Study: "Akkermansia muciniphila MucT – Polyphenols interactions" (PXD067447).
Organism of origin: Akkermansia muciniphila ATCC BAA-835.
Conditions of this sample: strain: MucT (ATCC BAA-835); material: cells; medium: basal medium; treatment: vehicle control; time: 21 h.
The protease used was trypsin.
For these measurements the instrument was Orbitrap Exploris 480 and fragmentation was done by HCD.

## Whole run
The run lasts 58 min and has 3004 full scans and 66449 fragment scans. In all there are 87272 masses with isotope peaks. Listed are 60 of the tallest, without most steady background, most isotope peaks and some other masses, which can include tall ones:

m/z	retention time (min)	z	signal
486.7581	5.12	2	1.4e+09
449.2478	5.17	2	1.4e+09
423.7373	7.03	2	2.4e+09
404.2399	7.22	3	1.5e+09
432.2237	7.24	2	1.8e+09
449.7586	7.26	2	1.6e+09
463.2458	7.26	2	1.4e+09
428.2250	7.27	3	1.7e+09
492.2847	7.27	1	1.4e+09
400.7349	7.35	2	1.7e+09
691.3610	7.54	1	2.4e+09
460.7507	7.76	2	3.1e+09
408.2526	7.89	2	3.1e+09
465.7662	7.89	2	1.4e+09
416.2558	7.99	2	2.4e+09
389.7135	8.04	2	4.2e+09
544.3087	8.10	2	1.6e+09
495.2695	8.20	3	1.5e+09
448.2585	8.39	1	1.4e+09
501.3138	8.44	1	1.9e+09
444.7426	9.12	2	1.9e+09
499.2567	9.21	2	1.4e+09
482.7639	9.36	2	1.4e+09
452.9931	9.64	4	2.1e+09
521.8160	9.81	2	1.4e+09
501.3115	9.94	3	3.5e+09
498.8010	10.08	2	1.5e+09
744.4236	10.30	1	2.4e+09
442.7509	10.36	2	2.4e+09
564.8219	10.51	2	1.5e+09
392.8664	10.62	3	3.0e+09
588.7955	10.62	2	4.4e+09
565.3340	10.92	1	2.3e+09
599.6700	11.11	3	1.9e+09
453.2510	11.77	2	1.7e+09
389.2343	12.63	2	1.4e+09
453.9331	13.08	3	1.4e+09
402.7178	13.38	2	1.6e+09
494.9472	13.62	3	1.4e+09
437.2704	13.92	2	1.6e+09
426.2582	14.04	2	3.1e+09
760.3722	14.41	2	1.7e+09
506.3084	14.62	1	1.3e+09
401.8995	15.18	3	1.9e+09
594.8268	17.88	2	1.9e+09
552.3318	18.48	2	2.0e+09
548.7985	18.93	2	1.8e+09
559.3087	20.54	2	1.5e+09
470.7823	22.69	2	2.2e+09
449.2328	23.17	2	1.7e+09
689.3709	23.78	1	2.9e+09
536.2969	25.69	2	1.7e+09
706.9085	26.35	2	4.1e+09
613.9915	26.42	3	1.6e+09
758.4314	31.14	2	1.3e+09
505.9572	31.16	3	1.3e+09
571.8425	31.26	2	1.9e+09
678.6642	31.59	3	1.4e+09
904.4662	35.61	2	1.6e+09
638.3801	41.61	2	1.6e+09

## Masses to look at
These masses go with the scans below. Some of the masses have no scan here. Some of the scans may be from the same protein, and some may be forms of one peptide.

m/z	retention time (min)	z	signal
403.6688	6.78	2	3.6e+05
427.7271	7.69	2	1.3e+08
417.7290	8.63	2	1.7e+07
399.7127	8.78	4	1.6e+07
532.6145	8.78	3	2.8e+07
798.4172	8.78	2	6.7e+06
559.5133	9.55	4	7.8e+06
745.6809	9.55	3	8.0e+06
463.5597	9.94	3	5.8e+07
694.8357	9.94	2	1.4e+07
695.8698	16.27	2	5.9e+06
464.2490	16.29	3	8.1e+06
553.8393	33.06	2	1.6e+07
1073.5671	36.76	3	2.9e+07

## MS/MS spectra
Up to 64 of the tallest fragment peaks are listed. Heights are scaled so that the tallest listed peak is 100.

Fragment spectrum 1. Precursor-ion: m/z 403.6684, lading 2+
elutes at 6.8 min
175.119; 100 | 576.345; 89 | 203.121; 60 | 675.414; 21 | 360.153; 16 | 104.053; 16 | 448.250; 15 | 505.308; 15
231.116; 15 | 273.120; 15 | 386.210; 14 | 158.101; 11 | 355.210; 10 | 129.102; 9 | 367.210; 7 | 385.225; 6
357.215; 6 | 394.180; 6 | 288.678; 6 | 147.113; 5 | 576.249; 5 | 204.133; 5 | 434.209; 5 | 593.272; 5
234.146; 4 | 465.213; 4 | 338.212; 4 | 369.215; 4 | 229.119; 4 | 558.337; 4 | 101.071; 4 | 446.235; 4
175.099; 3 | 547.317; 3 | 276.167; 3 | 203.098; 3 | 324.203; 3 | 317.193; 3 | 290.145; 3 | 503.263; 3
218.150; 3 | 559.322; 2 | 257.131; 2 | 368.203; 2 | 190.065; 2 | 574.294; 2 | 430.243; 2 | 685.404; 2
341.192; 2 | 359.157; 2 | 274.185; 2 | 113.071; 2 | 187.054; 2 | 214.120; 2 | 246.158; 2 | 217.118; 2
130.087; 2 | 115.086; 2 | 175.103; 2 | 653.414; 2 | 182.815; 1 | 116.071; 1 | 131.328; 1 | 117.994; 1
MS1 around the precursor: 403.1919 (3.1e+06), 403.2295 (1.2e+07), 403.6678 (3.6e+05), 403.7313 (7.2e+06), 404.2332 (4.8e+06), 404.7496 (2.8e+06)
Fragment assignments: y1 +K 147.11 | y2 +G 204.13 | y4 +SC 394.18 | y1-H2O 129.10 | y1-NH3 130.09 | immonium M 104.05
Rank 1: M[+15.9949]AGHSCGK
Confidence in the match: possible, 45%

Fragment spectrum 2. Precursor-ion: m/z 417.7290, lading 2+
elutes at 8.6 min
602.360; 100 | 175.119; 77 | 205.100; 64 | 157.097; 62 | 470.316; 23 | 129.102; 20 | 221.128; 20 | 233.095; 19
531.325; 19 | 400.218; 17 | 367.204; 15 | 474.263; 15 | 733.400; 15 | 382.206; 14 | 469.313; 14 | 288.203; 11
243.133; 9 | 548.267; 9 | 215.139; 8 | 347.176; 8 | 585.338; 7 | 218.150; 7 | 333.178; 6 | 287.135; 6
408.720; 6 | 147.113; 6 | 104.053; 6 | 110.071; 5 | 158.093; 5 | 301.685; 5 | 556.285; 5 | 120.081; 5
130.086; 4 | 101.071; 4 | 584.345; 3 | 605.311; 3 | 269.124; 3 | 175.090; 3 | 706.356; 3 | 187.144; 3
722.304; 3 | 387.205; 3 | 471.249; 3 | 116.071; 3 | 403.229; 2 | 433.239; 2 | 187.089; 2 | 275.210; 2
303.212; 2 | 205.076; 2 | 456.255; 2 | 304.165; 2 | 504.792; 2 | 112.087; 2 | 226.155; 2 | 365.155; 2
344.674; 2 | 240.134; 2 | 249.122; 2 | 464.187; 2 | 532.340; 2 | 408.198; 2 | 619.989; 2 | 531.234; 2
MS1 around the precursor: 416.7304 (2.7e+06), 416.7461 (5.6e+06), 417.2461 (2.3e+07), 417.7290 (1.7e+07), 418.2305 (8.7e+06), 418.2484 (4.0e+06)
Fragment assignments: y1 +K 147.11 | y2 +R 303.21 | y4 +DI 531.33 | y5 +A 602.36 | y5(2+) 301.69 | y6 +M 733.40 | y6(2+) 367.20 | b2 +TM 233.10 | b6(2+) 344.67 | y1-H2O 129.10 | y1-NH3 130.09 | y5-H2O 584.35 | y5-NH3 585.34 | a2 205.10 | parent-H2O(2+) 408.72 | internal ADIR 456.26 | immonium M 104.05 | immonium R-NH3 112.09
Rank 1: TMADIRK
Confidence in the match: probable, 95%

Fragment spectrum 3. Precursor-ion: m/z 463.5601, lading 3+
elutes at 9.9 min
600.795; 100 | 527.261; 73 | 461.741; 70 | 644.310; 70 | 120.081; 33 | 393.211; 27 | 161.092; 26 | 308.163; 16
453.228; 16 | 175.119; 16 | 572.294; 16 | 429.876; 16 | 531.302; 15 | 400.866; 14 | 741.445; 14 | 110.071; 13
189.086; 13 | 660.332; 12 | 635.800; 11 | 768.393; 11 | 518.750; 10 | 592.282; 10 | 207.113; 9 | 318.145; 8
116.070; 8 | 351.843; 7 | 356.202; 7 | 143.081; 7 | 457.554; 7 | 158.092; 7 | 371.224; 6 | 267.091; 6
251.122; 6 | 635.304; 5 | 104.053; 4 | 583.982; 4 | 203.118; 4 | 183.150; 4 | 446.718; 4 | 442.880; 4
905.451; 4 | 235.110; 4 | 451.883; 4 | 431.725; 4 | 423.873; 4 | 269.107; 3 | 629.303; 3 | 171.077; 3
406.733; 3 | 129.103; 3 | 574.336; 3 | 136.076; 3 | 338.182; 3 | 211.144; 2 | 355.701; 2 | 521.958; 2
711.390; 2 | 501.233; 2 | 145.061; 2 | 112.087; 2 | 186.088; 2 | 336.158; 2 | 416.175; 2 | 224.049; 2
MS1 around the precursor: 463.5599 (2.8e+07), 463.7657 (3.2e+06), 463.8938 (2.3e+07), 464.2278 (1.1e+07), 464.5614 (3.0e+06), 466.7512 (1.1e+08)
Fragment assignments: y1 +R 175.12 | y2 +Y 338.18 | y4 +PH 572.29 | y6(2+) +GR 393.21 | y7(2+) +H 461.74 | y8(2+) +M 527.26 | y8(3+) 351.84 | y9(2+) +F 600.80 | y9(3+) 400.87 | y10(2+) +S 644.31 | y10(3+) 429.88 | b2 +TS 189.09 | b3 +F 336.16 | y1-NH3 158.09 | y6-NH3 768.39 | y7-NH3 905.45 | y7-NH3(2+) 453.23 | y8-NH3(2+) 518.75 | y9-NH3(2+) 592.28 | y10-H2O(2+) 635.30 | y10-NH3(2+) 635.80 | b2-H2O 171.08 | b3-H2O 318.15 | a2 161.09 | a3 308.16 | parent-H2O(3+) 457.55 | internal SF-CO 207.11 | internal SF 235.11 | internal MH 269.11 | internal FMH 416.18 | immonium M 104.05 | immonium H 110.07 | immonium R-NH3 112.09 | immonium F 120.08 | immonium Y 136.08
Rank 1: TSFMHGRPHYR
Confidence in the match: confident, 99%

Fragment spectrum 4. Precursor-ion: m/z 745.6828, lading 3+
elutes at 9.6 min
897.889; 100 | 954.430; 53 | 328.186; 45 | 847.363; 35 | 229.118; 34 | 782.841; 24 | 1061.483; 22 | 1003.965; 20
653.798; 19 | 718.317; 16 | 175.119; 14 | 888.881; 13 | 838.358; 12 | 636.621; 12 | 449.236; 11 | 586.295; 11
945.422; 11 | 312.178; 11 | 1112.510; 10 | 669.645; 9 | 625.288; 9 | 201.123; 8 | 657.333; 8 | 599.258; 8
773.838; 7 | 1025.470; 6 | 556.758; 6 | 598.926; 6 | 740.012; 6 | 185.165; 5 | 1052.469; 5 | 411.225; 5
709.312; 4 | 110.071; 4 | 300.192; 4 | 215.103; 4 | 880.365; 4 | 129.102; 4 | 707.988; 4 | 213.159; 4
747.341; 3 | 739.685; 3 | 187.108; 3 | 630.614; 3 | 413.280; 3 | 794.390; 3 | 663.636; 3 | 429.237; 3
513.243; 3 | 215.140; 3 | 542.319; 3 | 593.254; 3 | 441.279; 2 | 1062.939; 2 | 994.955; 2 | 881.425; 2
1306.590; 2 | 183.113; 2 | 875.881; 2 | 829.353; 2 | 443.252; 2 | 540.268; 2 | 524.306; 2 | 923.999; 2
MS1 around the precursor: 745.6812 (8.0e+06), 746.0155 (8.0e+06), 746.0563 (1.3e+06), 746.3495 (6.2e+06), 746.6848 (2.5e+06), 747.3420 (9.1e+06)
Fragment assignments: y1 +R 175.12 | y2 +H 312.18 | y3 +H 449.24 | y4 +H 586.30 | y5 +A 657.33 | y6 +H 794.39 | y7 +S 881.43 | y9 +GS 1025.47 | y9(2+) 513.24 | y10 +S 1112.51 | y10(2+) 556.76 | y11(2+) +H 625.29 | y12 +G 1306.59 | y12(2+) 653.80 | y13(2+) +E 718.32 | y14(2+) +E 782.84 | y15(2+) +E 847.36 | y16(2+) +T 897.89 | y17(2+) +L 954.43 | y17(3+) 636.62 | y18(2+) +V 1003.97 | y18(3+) 669.65 | y19(2+) +D 1061.48 | y19(3+) 707.99 | b2 +ID 229.12 | b3 +V 328.19 | b5 +LT 542.32 | y13-H2O(2+) 709.31 | y14-H2O(2+) 773.84 | y15-H2O(2+) 838.36 | y16-H2O(2+) 888.88 | y17-H2O(2+) 945.42 | y18-H2O(2+) 994.96 | y19-H2O(2+) 1052.47 | b5-H2O 524.31 | a2 201.12 | a3 300.19 | parent-NH3(3+) 740.01 | internal VL-CO 185.17 | internal DV-CO 187.11 | internal VL 213.16 | internal DV 215.10 | internal LT 215.14 | internal DVLT 429.24 | internal VLTE 443.25 | immonium H 110.07
Rank 1: IDVLTEEEGHSGSSHAHHHR
Confidence in the match: confident, 99%

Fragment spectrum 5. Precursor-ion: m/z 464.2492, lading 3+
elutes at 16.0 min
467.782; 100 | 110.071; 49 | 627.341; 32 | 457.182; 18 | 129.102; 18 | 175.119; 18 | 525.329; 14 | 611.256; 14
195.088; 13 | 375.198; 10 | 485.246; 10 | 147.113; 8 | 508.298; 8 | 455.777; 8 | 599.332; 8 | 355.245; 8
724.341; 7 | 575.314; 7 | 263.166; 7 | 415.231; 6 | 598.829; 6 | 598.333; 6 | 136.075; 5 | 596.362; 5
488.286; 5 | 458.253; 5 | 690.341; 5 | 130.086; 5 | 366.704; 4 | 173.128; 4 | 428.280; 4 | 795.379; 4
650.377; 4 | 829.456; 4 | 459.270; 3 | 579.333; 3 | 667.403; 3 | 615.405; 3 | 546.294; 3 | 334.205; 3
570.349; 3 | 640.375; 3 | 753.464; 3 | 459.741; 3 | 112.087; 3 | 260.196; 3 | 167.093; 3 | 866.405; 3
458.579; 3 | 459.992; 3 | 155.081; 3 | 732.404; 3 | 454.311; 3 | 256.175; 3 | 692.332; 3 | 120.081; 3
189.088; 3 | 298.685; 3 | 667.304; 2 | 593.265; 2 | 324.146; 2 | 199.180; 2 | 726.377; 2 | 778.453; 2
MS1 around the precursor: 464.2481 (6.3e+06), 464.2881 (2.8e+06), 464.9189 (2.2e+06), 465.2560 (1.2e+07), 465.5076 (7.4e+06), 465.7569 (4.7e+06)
Fragment assignments: y1 +R 175.12 | y4 +PPR 525.33 | y4(2+) 263.17 | y5 +A 596.36 | y5(2+) 298.69 | y6 +A 667.40 | y6(2+) 334.21 | y9(2+) +PGL 467.78 | y11(2+) +FD 598.83 | y12(2+) +G 627.34 | b2 +HG 195.09 | b4 +FD 457.18 | b6 +PG 611.26 | b7 +L 724.34 | b8 +A 795.38 | b9 +A 866.41 | y4-NH3 508.30 | y5-NH3 579.33 | y6-NH3 650.38 | y9-NH3(2+) 459.27 | b3-H2O 324.15 | a2 167.09 | parent-NH3(3+) 458.58 | internal PG 155.08 | immonium H 110.07 | immonium R-NH3 112.09 | immonium F 120.08 | y11(2+) iso1 599.33
Rank 1: HGFDPGLAAPPRR
Confidence in the match: confident, 99%
Probable co-eluting peptide: RAAEGLTDSIAER (3+), giving y3 375.20 | b5 485.25 | y4 488.29 | y5 575.31 | b6 598.33 | y6 690.34

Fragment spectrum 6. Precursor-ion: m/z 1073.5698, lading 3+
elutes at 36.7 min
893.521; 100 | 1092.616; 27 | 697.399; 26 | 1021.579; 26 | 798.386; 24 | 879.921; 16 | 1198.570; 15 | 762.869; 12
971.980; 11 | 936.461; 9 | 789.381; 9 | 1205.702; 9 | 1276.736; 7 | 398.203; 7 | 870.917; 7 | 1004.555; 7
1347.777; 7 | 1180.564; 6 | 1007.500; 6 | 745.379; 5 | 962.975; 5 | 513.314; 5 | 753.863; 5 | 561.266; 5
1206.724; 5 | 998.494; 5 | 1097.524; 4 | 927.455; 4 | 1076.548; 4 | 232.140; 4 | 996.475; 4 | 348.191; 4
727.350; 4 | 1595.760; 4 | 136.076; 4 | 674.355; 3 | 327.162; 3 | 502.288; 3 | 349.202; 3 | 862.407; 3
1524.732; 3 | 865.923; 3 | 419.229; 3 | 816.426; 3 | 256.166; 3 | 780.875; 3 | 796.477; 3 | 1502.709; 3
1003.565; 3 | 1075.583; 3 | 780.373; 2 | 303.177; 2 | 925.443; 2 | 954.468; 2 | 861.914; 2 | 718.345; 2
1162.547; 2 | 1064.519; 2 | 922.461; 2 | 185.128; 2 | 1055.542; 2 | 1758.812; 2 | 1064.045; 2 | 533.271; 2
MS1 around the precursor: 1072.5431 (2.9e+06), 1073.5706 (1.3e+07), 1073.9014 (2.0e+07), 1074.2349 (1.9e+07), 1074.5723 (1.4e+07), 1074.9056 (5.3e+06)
Fragment assignments: y2 +GR 232.14 | y3 +A 303.18 | y5 +PL 513.31 | y7 +PS 697.40 | y7(2+) 349.20 | y9 +PV 893.52 | y10 +Q 1021.58 | y11 +A 1092.62 | y12 +L 1205.70 | y13 +A 1276.74 | y14 +A 1347.78 | b9 925.44 | b10 +A 996.48 | b11 +T 1097.52 | b12 +T 1198.57 | b15(2+) +PTG 727.35 | b16 +A 1524.73 | b16(2+) 762.87 | b17 +A 1595.76 | b17(2+) 798.39 | b18(2+) +Y 879.92 | b19(2+) +I 936.46 | b20(2+) +A 971.98 | b21(2+) +A 1007.50 | b22(2+) +L 1064.05 | y10-H2O 1003.57 | y10-NH3 1004.56 | y10-H2O(2+) 502.29 | y11-NH3 1075.58 | b12-H2O 1180.56 | b15-H2O(2+) 718.35 | b16-H2O(2+) 753.86 | b17-H2O(2+) 789.38 | b18-H2O(2+) 870.92 | b19-H2O(2+) 927.46 | b20-H2O(2+) 962.98 | b21-H2O(2+) 998.49 | internal IA 185.13 | internal IAA 256.17 | internal AYI 348.19 | internal PTGAA 398.20 | internal AAYI 419.23 | internal PTGAAY 561.27 | immonium Y 136.08
Rank 1: ATLNGTTHEATTPTGAAYIAALAQPVPSPLAGR
Confidence in the match: confident, 99%

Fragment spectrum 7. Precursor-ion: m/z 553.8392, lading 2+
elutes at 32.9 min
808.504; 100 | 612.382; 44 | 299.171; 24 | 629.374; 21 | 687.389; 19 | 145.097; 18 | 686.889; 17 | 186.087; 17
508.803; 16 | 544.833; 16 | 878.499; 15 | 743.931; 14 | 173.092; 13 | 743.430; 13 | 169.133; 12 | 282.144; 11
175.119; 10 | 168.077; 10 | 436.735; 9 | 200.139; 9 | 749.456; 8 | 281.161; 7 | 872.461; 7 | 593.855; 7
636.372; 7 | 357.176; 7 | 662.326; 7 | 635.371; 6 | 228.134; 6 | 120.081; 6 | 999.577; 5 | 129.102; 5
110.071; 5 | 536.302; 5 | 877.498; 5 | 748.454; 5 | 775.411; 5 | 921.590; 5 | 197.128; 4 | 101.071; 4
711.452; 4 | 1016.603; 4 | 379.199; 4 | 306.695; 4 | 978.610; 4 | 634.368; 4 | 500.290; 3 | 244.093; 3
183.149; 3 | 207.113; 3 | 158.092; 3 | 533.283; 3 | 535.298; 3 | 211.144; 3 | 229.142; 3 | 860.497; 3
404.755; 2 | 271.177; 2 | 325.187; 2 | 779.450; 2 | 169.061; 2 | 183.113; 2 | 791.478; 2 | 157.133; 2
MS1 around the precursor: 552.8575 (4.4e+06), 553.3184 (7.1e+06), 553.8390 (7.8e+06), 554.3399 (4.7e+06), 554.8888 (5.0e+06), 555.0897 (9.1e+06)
Fragment assignments: y1 +R 175.12 | y5 612.38 | y5(2+) 306.70 | y6 +V 711.45 | y7 +P 808.50 | y7(2+) 404.76 | y8 +L 921.59 | y9 +G 978.61 | b2 +QG 186.09 | b3 +L 299.17 | y7-NH3 791.48 | b2-H2O 168.08 | b2-NH3 169.06 | b3-H2O 281.16 | b3-NH3 282.14 | b4-NH3 379.20 | a1 101.07 | a2 158.09 | a3 271.18 | parent-H2O(2+) 544.83 | internal PV-CO 169.13 | internal LP-CO 183.15 | internal PV 197.13 | internal NI-CO 200.14 | internal LP 211.14 | internal NI 228.13 | internal PNI 325.19
Rank 1: QGLPVPNILR
Confidence in the match: confident, 99%

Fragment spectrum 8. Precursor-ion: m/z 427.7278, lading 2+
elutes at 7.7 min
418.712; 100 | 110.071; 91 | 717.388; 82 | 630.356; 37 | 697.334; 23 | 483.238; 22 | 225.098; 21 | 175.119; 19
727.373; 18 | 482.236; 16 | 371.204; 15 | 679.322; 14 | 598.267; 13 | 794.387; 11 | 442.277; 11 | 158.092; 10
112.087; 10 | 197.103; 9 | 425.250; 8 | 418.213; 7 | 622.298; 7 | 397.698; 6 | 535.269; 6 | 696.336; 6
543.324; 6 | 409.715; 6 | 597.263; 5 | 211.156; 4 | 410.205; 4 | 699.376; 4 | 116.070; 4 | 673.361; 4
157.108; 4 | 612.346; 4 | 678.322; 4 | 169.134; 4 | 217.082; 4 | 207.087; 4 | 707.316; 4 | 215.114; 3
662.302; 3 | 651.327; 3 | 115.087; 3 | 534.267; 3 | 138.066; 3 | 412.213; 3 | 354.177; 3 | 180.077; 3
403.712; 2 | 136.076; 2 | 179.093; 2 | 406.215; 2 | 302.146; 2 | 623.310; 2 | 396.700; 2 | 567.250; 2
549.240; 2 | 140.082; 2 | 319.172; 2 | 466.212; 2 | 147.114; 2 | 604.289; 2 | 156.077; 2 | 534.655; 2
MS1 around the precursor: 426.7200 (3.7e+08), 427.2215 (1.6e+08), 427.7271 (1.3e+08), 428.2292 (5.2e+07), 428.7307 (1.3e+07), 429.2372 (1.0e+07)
Fragment assignments: y1 +R 175.12 | y4 +PGI 442.28 | y5 +T 543.32 | y6 +S 630.36 | y7 +S 717.39 | b2 +HS 225.10 | b6 567.25 | y1-H2O 157.11 | y1-NH3 158.09 | y4-NH3 425.25 | y6-H2O 612.35 | y7-H2O 699.38 | b2-H2O 207.09 | b6-H2O 549.24 | a2 197.10 | immonium H 110.07 | immonium R-NH3 112.09
Rank 1: HSSTPGIR
Confidence in the match: confident, 99%

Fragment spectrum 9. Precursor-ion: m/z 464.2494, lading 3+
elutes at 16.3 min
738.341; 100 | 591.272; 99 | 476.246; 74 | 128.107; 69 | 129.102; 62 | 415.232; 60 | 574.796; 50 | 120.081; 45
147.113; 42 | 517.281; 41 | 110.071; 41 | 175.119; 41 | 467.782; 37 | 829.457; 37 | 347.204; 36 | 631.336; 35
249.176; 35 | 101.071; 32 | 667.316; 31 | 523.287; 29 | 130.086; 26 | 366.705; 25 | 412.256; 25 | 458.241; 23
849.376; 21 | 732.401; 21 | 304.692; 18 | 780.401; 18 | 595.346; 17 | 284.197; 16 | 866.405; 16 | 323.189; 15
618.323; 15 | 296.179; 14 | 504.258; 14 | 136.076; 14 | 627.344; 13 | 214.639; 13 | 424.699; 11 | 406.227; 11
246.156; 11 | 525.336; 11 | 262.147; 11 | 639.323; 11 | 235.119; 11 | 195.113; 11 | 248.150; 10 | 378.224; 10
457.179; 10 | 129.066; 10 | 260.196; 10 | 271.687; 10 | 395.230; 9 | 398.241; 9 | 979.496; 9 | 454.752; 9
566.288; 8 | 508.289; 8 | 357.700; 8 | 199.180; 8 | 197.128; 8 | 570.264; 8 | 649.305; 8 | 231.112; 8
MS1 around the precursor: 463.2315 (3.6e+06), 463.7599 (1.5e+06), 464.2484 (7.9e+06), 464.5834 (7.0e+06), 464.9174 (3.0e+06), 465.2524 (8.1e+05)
The same precursor as scan 5 and at about the same time. Shared peaks include that scan's b4, b9, y1, y4, y9(2+) and y12(2+).
Fragment assignments: y1 +R 175.12 | y3(2+) +PR 214.64 | y4 +P 525.34 | y9(2+) 467.78 | y12(2+) +GFD 627.34 | b4 457.18 | b9 866.41 | y4-NH3 508.29 | b9-H2O(2+) 424.70 | parent-H2O(3+) 458.24 | immonium H 110.07 | immonium F 120.08
Rank 1: HGFDPGLAAPPRR
Confidence in the match: probable, 90%

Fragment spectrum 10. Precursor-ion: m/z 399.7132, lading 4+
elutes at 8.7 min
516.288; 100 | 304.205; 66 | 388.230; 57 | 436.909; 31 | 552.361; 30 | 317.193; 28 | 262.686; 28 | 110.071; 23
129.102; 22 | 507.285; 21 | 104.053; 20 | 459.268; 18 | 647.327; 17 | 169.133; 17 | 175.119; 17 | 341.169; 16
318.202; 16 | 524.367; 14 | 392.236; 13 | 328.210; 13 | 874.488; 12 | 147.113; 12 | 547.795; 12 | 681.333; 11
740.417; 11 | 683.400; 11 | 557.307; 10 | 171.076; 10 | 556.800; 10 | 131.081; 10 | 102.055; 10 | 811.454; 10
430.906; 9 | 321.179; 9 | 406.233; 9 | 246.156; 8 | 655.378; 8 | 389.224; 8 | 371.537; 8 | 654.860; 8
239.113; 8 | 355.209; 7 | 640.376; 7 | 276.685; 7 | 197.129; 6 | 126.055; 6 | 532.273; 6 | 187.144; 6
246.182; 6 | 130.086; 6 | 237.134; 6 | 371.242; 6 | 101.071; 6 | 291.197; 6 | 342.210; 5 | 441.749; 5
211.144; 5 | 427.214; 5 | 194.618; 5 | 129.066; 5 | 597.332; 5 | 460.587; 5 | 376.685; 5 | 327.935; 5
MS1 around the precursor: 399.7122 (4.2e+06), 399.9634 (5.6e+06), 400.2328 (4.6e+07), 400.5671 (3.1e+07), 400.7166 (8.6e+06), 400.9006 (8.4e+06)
Fragment assignments: y1 +K 147.11 | y2 +V 246.18 | y6 640.38 | y7(2+) +H 389.22 | y8 +P 874.49 | y10(2+) +HT 556.80 | y10(3+) 371.54 | y12(2+) +PV 654.86 | y12(3+) 436.91 | y12(4+) 327.94 | y13(3+) +A 460.59 | y1-H2O 129.10 | y1-NH3 130.09 | y10-H2O(2+) 547.80 | y11-H2O(2+) 597.33 | a1 102.06 | immonium H 110.07 | y10(2+) iso1 557.31
Rank 1: ESAPVHTPHGTVHVK
Confidence in the match: confident, 99%

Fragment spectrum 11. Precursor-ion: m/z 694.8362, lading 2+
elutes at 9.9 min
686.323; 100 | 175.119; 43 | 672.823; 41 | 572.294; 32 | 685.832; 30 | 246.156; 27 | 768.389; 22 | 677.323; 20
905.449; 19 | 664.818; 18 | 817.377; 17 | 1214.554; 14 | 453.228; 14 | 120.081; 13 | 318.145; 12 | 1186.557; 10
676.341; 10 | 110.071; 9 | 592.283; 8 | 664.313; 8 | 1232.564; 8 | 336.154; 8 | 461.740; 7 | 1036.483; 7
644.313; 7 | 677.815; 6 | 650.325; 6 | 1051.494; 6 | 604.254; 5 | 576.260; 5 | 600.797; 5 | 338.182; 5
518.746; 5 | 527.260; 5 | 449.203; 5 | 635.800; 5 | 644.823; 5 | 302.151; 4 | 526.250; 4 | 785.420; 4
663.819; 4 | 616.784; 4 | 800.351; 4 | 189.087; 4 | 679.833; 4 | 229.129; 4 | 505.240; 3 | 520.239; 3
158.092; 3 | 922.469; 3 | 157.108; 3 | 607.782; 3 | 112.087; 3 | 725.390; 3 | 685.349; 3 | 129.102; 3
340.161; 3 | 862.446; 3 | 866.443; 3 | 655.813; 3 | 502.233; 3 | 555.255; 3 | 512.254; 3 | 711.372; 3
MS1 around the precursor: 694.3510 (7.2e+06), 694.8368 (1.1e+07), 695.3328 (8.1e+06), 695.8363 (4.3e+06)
Same neutral mass as scan 3, in a different charge state and at about the same time. Recurring here: that scan's b3, y1, y2, y4, y7(2+), y8(2+), y9(2+) and y10(2+).
Fragment assignments: y1 +R 175.12 | y2 +Y 338.18 | y4 +PH 572.29 | y6 +GR 785.42 | y7 +H 922.47 | y7(2+) 461.74 | y8(2+) +M 527.26 | y9(2+) +F 600.80 | y10(2+) +S 644.31 | b2 +TS 189.09 | b3 +F 336.15 | b5 +MH 604.25 | b7 +GR 817.38 | b9 +PH 1051.49 | b9(2+) 526.25 | b10 +Y 1214.55 | b10(2+) 607.78 | y1-H2O 157.11 | y1-NH3 158.09 | y5-NH3 711.37 | y6-NH3 768.39 | y7-NH3 905.45 | y7-NH3(2+) 453.23 | y8-NH3 1036.48 | y8-NH3(2+) 518.75 | y9-NH3(2+) 592.28 | y10-NH3(2+) 635.80 | b3-H2O 318.15 | b7-NH3 800.35 | b8-NH3(2+) 449.20 | a5 576.26 | a10 1186.56 | parent-H2O(2+) 685.83 | parent-NH3(2+) 686.32 | immonium H 110.07 | immonium R-NH3 112.09 | immonium F 120.08
Rank 1: TSFMHGRPHYR
Confidence in the match: confident, 99%

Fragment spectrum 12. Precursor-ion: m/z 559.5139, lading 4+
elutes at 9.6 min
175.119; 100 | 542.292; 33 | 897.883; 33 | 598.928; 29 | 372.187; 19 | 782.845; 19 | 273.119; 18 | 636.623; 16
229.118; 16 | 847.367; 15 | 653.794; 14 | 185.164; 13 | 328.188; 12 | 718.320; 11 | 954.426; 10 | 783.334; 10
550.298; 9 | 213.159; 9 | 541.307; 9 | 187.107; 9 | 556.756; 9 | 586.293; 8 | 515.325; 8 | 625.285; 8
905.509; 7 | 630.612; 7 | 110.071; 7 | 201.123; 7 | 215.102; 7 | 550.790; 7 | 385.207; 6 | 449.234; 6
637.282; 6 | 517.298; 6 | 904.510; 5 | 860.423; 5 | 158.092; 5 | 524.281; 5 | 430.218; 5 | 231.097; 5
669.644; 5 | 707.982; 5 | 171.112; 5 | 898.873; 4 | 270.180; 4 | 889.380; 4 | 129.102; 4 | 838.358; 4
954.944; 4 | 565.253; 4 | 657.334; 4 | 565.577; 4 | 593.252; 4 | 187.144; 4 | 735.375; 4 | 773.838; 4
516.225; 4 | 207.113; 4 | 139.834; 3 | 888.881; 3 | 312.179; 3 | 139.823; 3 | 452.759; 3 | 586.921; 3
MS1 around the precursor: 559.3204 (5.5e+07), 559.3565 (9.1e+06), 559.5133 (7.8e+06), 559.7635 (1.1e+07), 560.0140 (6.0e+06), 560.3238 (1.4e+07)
Same neutral mass as scan 4, in a different charge state and at about the same time. Recurring here: that scan's y13(2+), y14(2+), y15(2+), y16(2+), y17(2+), y17(3+), y18(3+) and y19(3+).
Fragment assignments: y1 +R 175.12 | y2 +H 312.18 | y3 +H 449.23 | y4 +H 586.29 | y5 +A 657.33 | y10(2+) 556.76 | y11(2+) +H 625.29 | y12(2+) +G 653.79 | y13(2+) +E 718.32 | y14(2+) +E 782.85 | y15(2+) +E 847.37 | y15(3+) 565.25 | y16(2+) +T 897.88 | y16(3+) 598.93 | y17(2+) +L 954.43 | y17(3+) 636.62 | y18(3+) +V 669.64 | y19(3+) +D 707.98 | b2 +ID 229.12 | b3 +V 328.19 | y1-NH3 158.09 | y14-H2O(2+) 773.84 | y15-H2O(2+) 838.36 | y16-H2O(2+) 888.88 | y16-NH3(2+) 889.38 | a2 201.12 | internal VL-CO 185.16 | internal DV-CO 187.11 | internal VL 213.16 | internal DV 215.10 | internal TE 231.10 | immonium H 110.07
Rank 1: IDVLTEEEGHSGSSHAHHHR
Confidence in the match: confident, 99%

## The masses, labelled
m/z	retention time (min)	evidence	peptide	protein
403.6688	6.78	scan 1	M[+15.9949]AGHSCGK (only a guess)	Alpha-1,2-fucosyltransferase (A0AAX0WL36), if the peptide is right
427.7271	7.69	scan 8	HSSTPGIR	larC
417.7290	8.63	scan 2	TMADIRK	larC
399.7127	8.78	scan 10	ESAPVHTPHGTVHVK	larC
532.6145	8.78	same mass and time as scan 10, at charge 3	ESAPVHTPHGTVHVK	larC
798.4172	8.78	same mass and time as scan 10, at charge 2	ESAPVHTPHGTVHVK	larC
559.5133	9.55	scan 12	IDVLTEEEGHSGSSHAHHHR	larC
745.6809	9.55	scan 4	IDVLTEEEGHSGSSHAHHHR	larC
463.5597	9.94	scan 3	TSFMHGRPHYR	larC
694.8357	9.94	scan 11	TSFMHGRPHYR	larC
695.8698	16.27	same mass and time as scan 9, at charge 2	HGFDPGLAAPPRR	Alpha-1,2-fucosyltransferase (A0AAX0WL36)
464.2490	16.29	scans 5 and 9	HGFDPGLAAPPRR	Alpha-1,2-fucosyltransferase (A0AAX0WL36)
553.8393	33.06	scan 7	QGLPVPNILR	larC
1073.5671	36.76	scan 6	ATLNGTTHEATTPTGAAYIAALAQPVPSPLAGR	larC

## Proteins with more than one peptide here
- Scans 2, 3, 4, 6, 7, 8, 10, 11 and 12: 7 peptides of Pyridinium-3,5-bisthiocarboxylic acid mononucleotide nickel insertion protein (larC, B2ULM9). These scans cover residues 61-87, 188-220, 232-241, 322-329 and 341-366 of its 406 residues.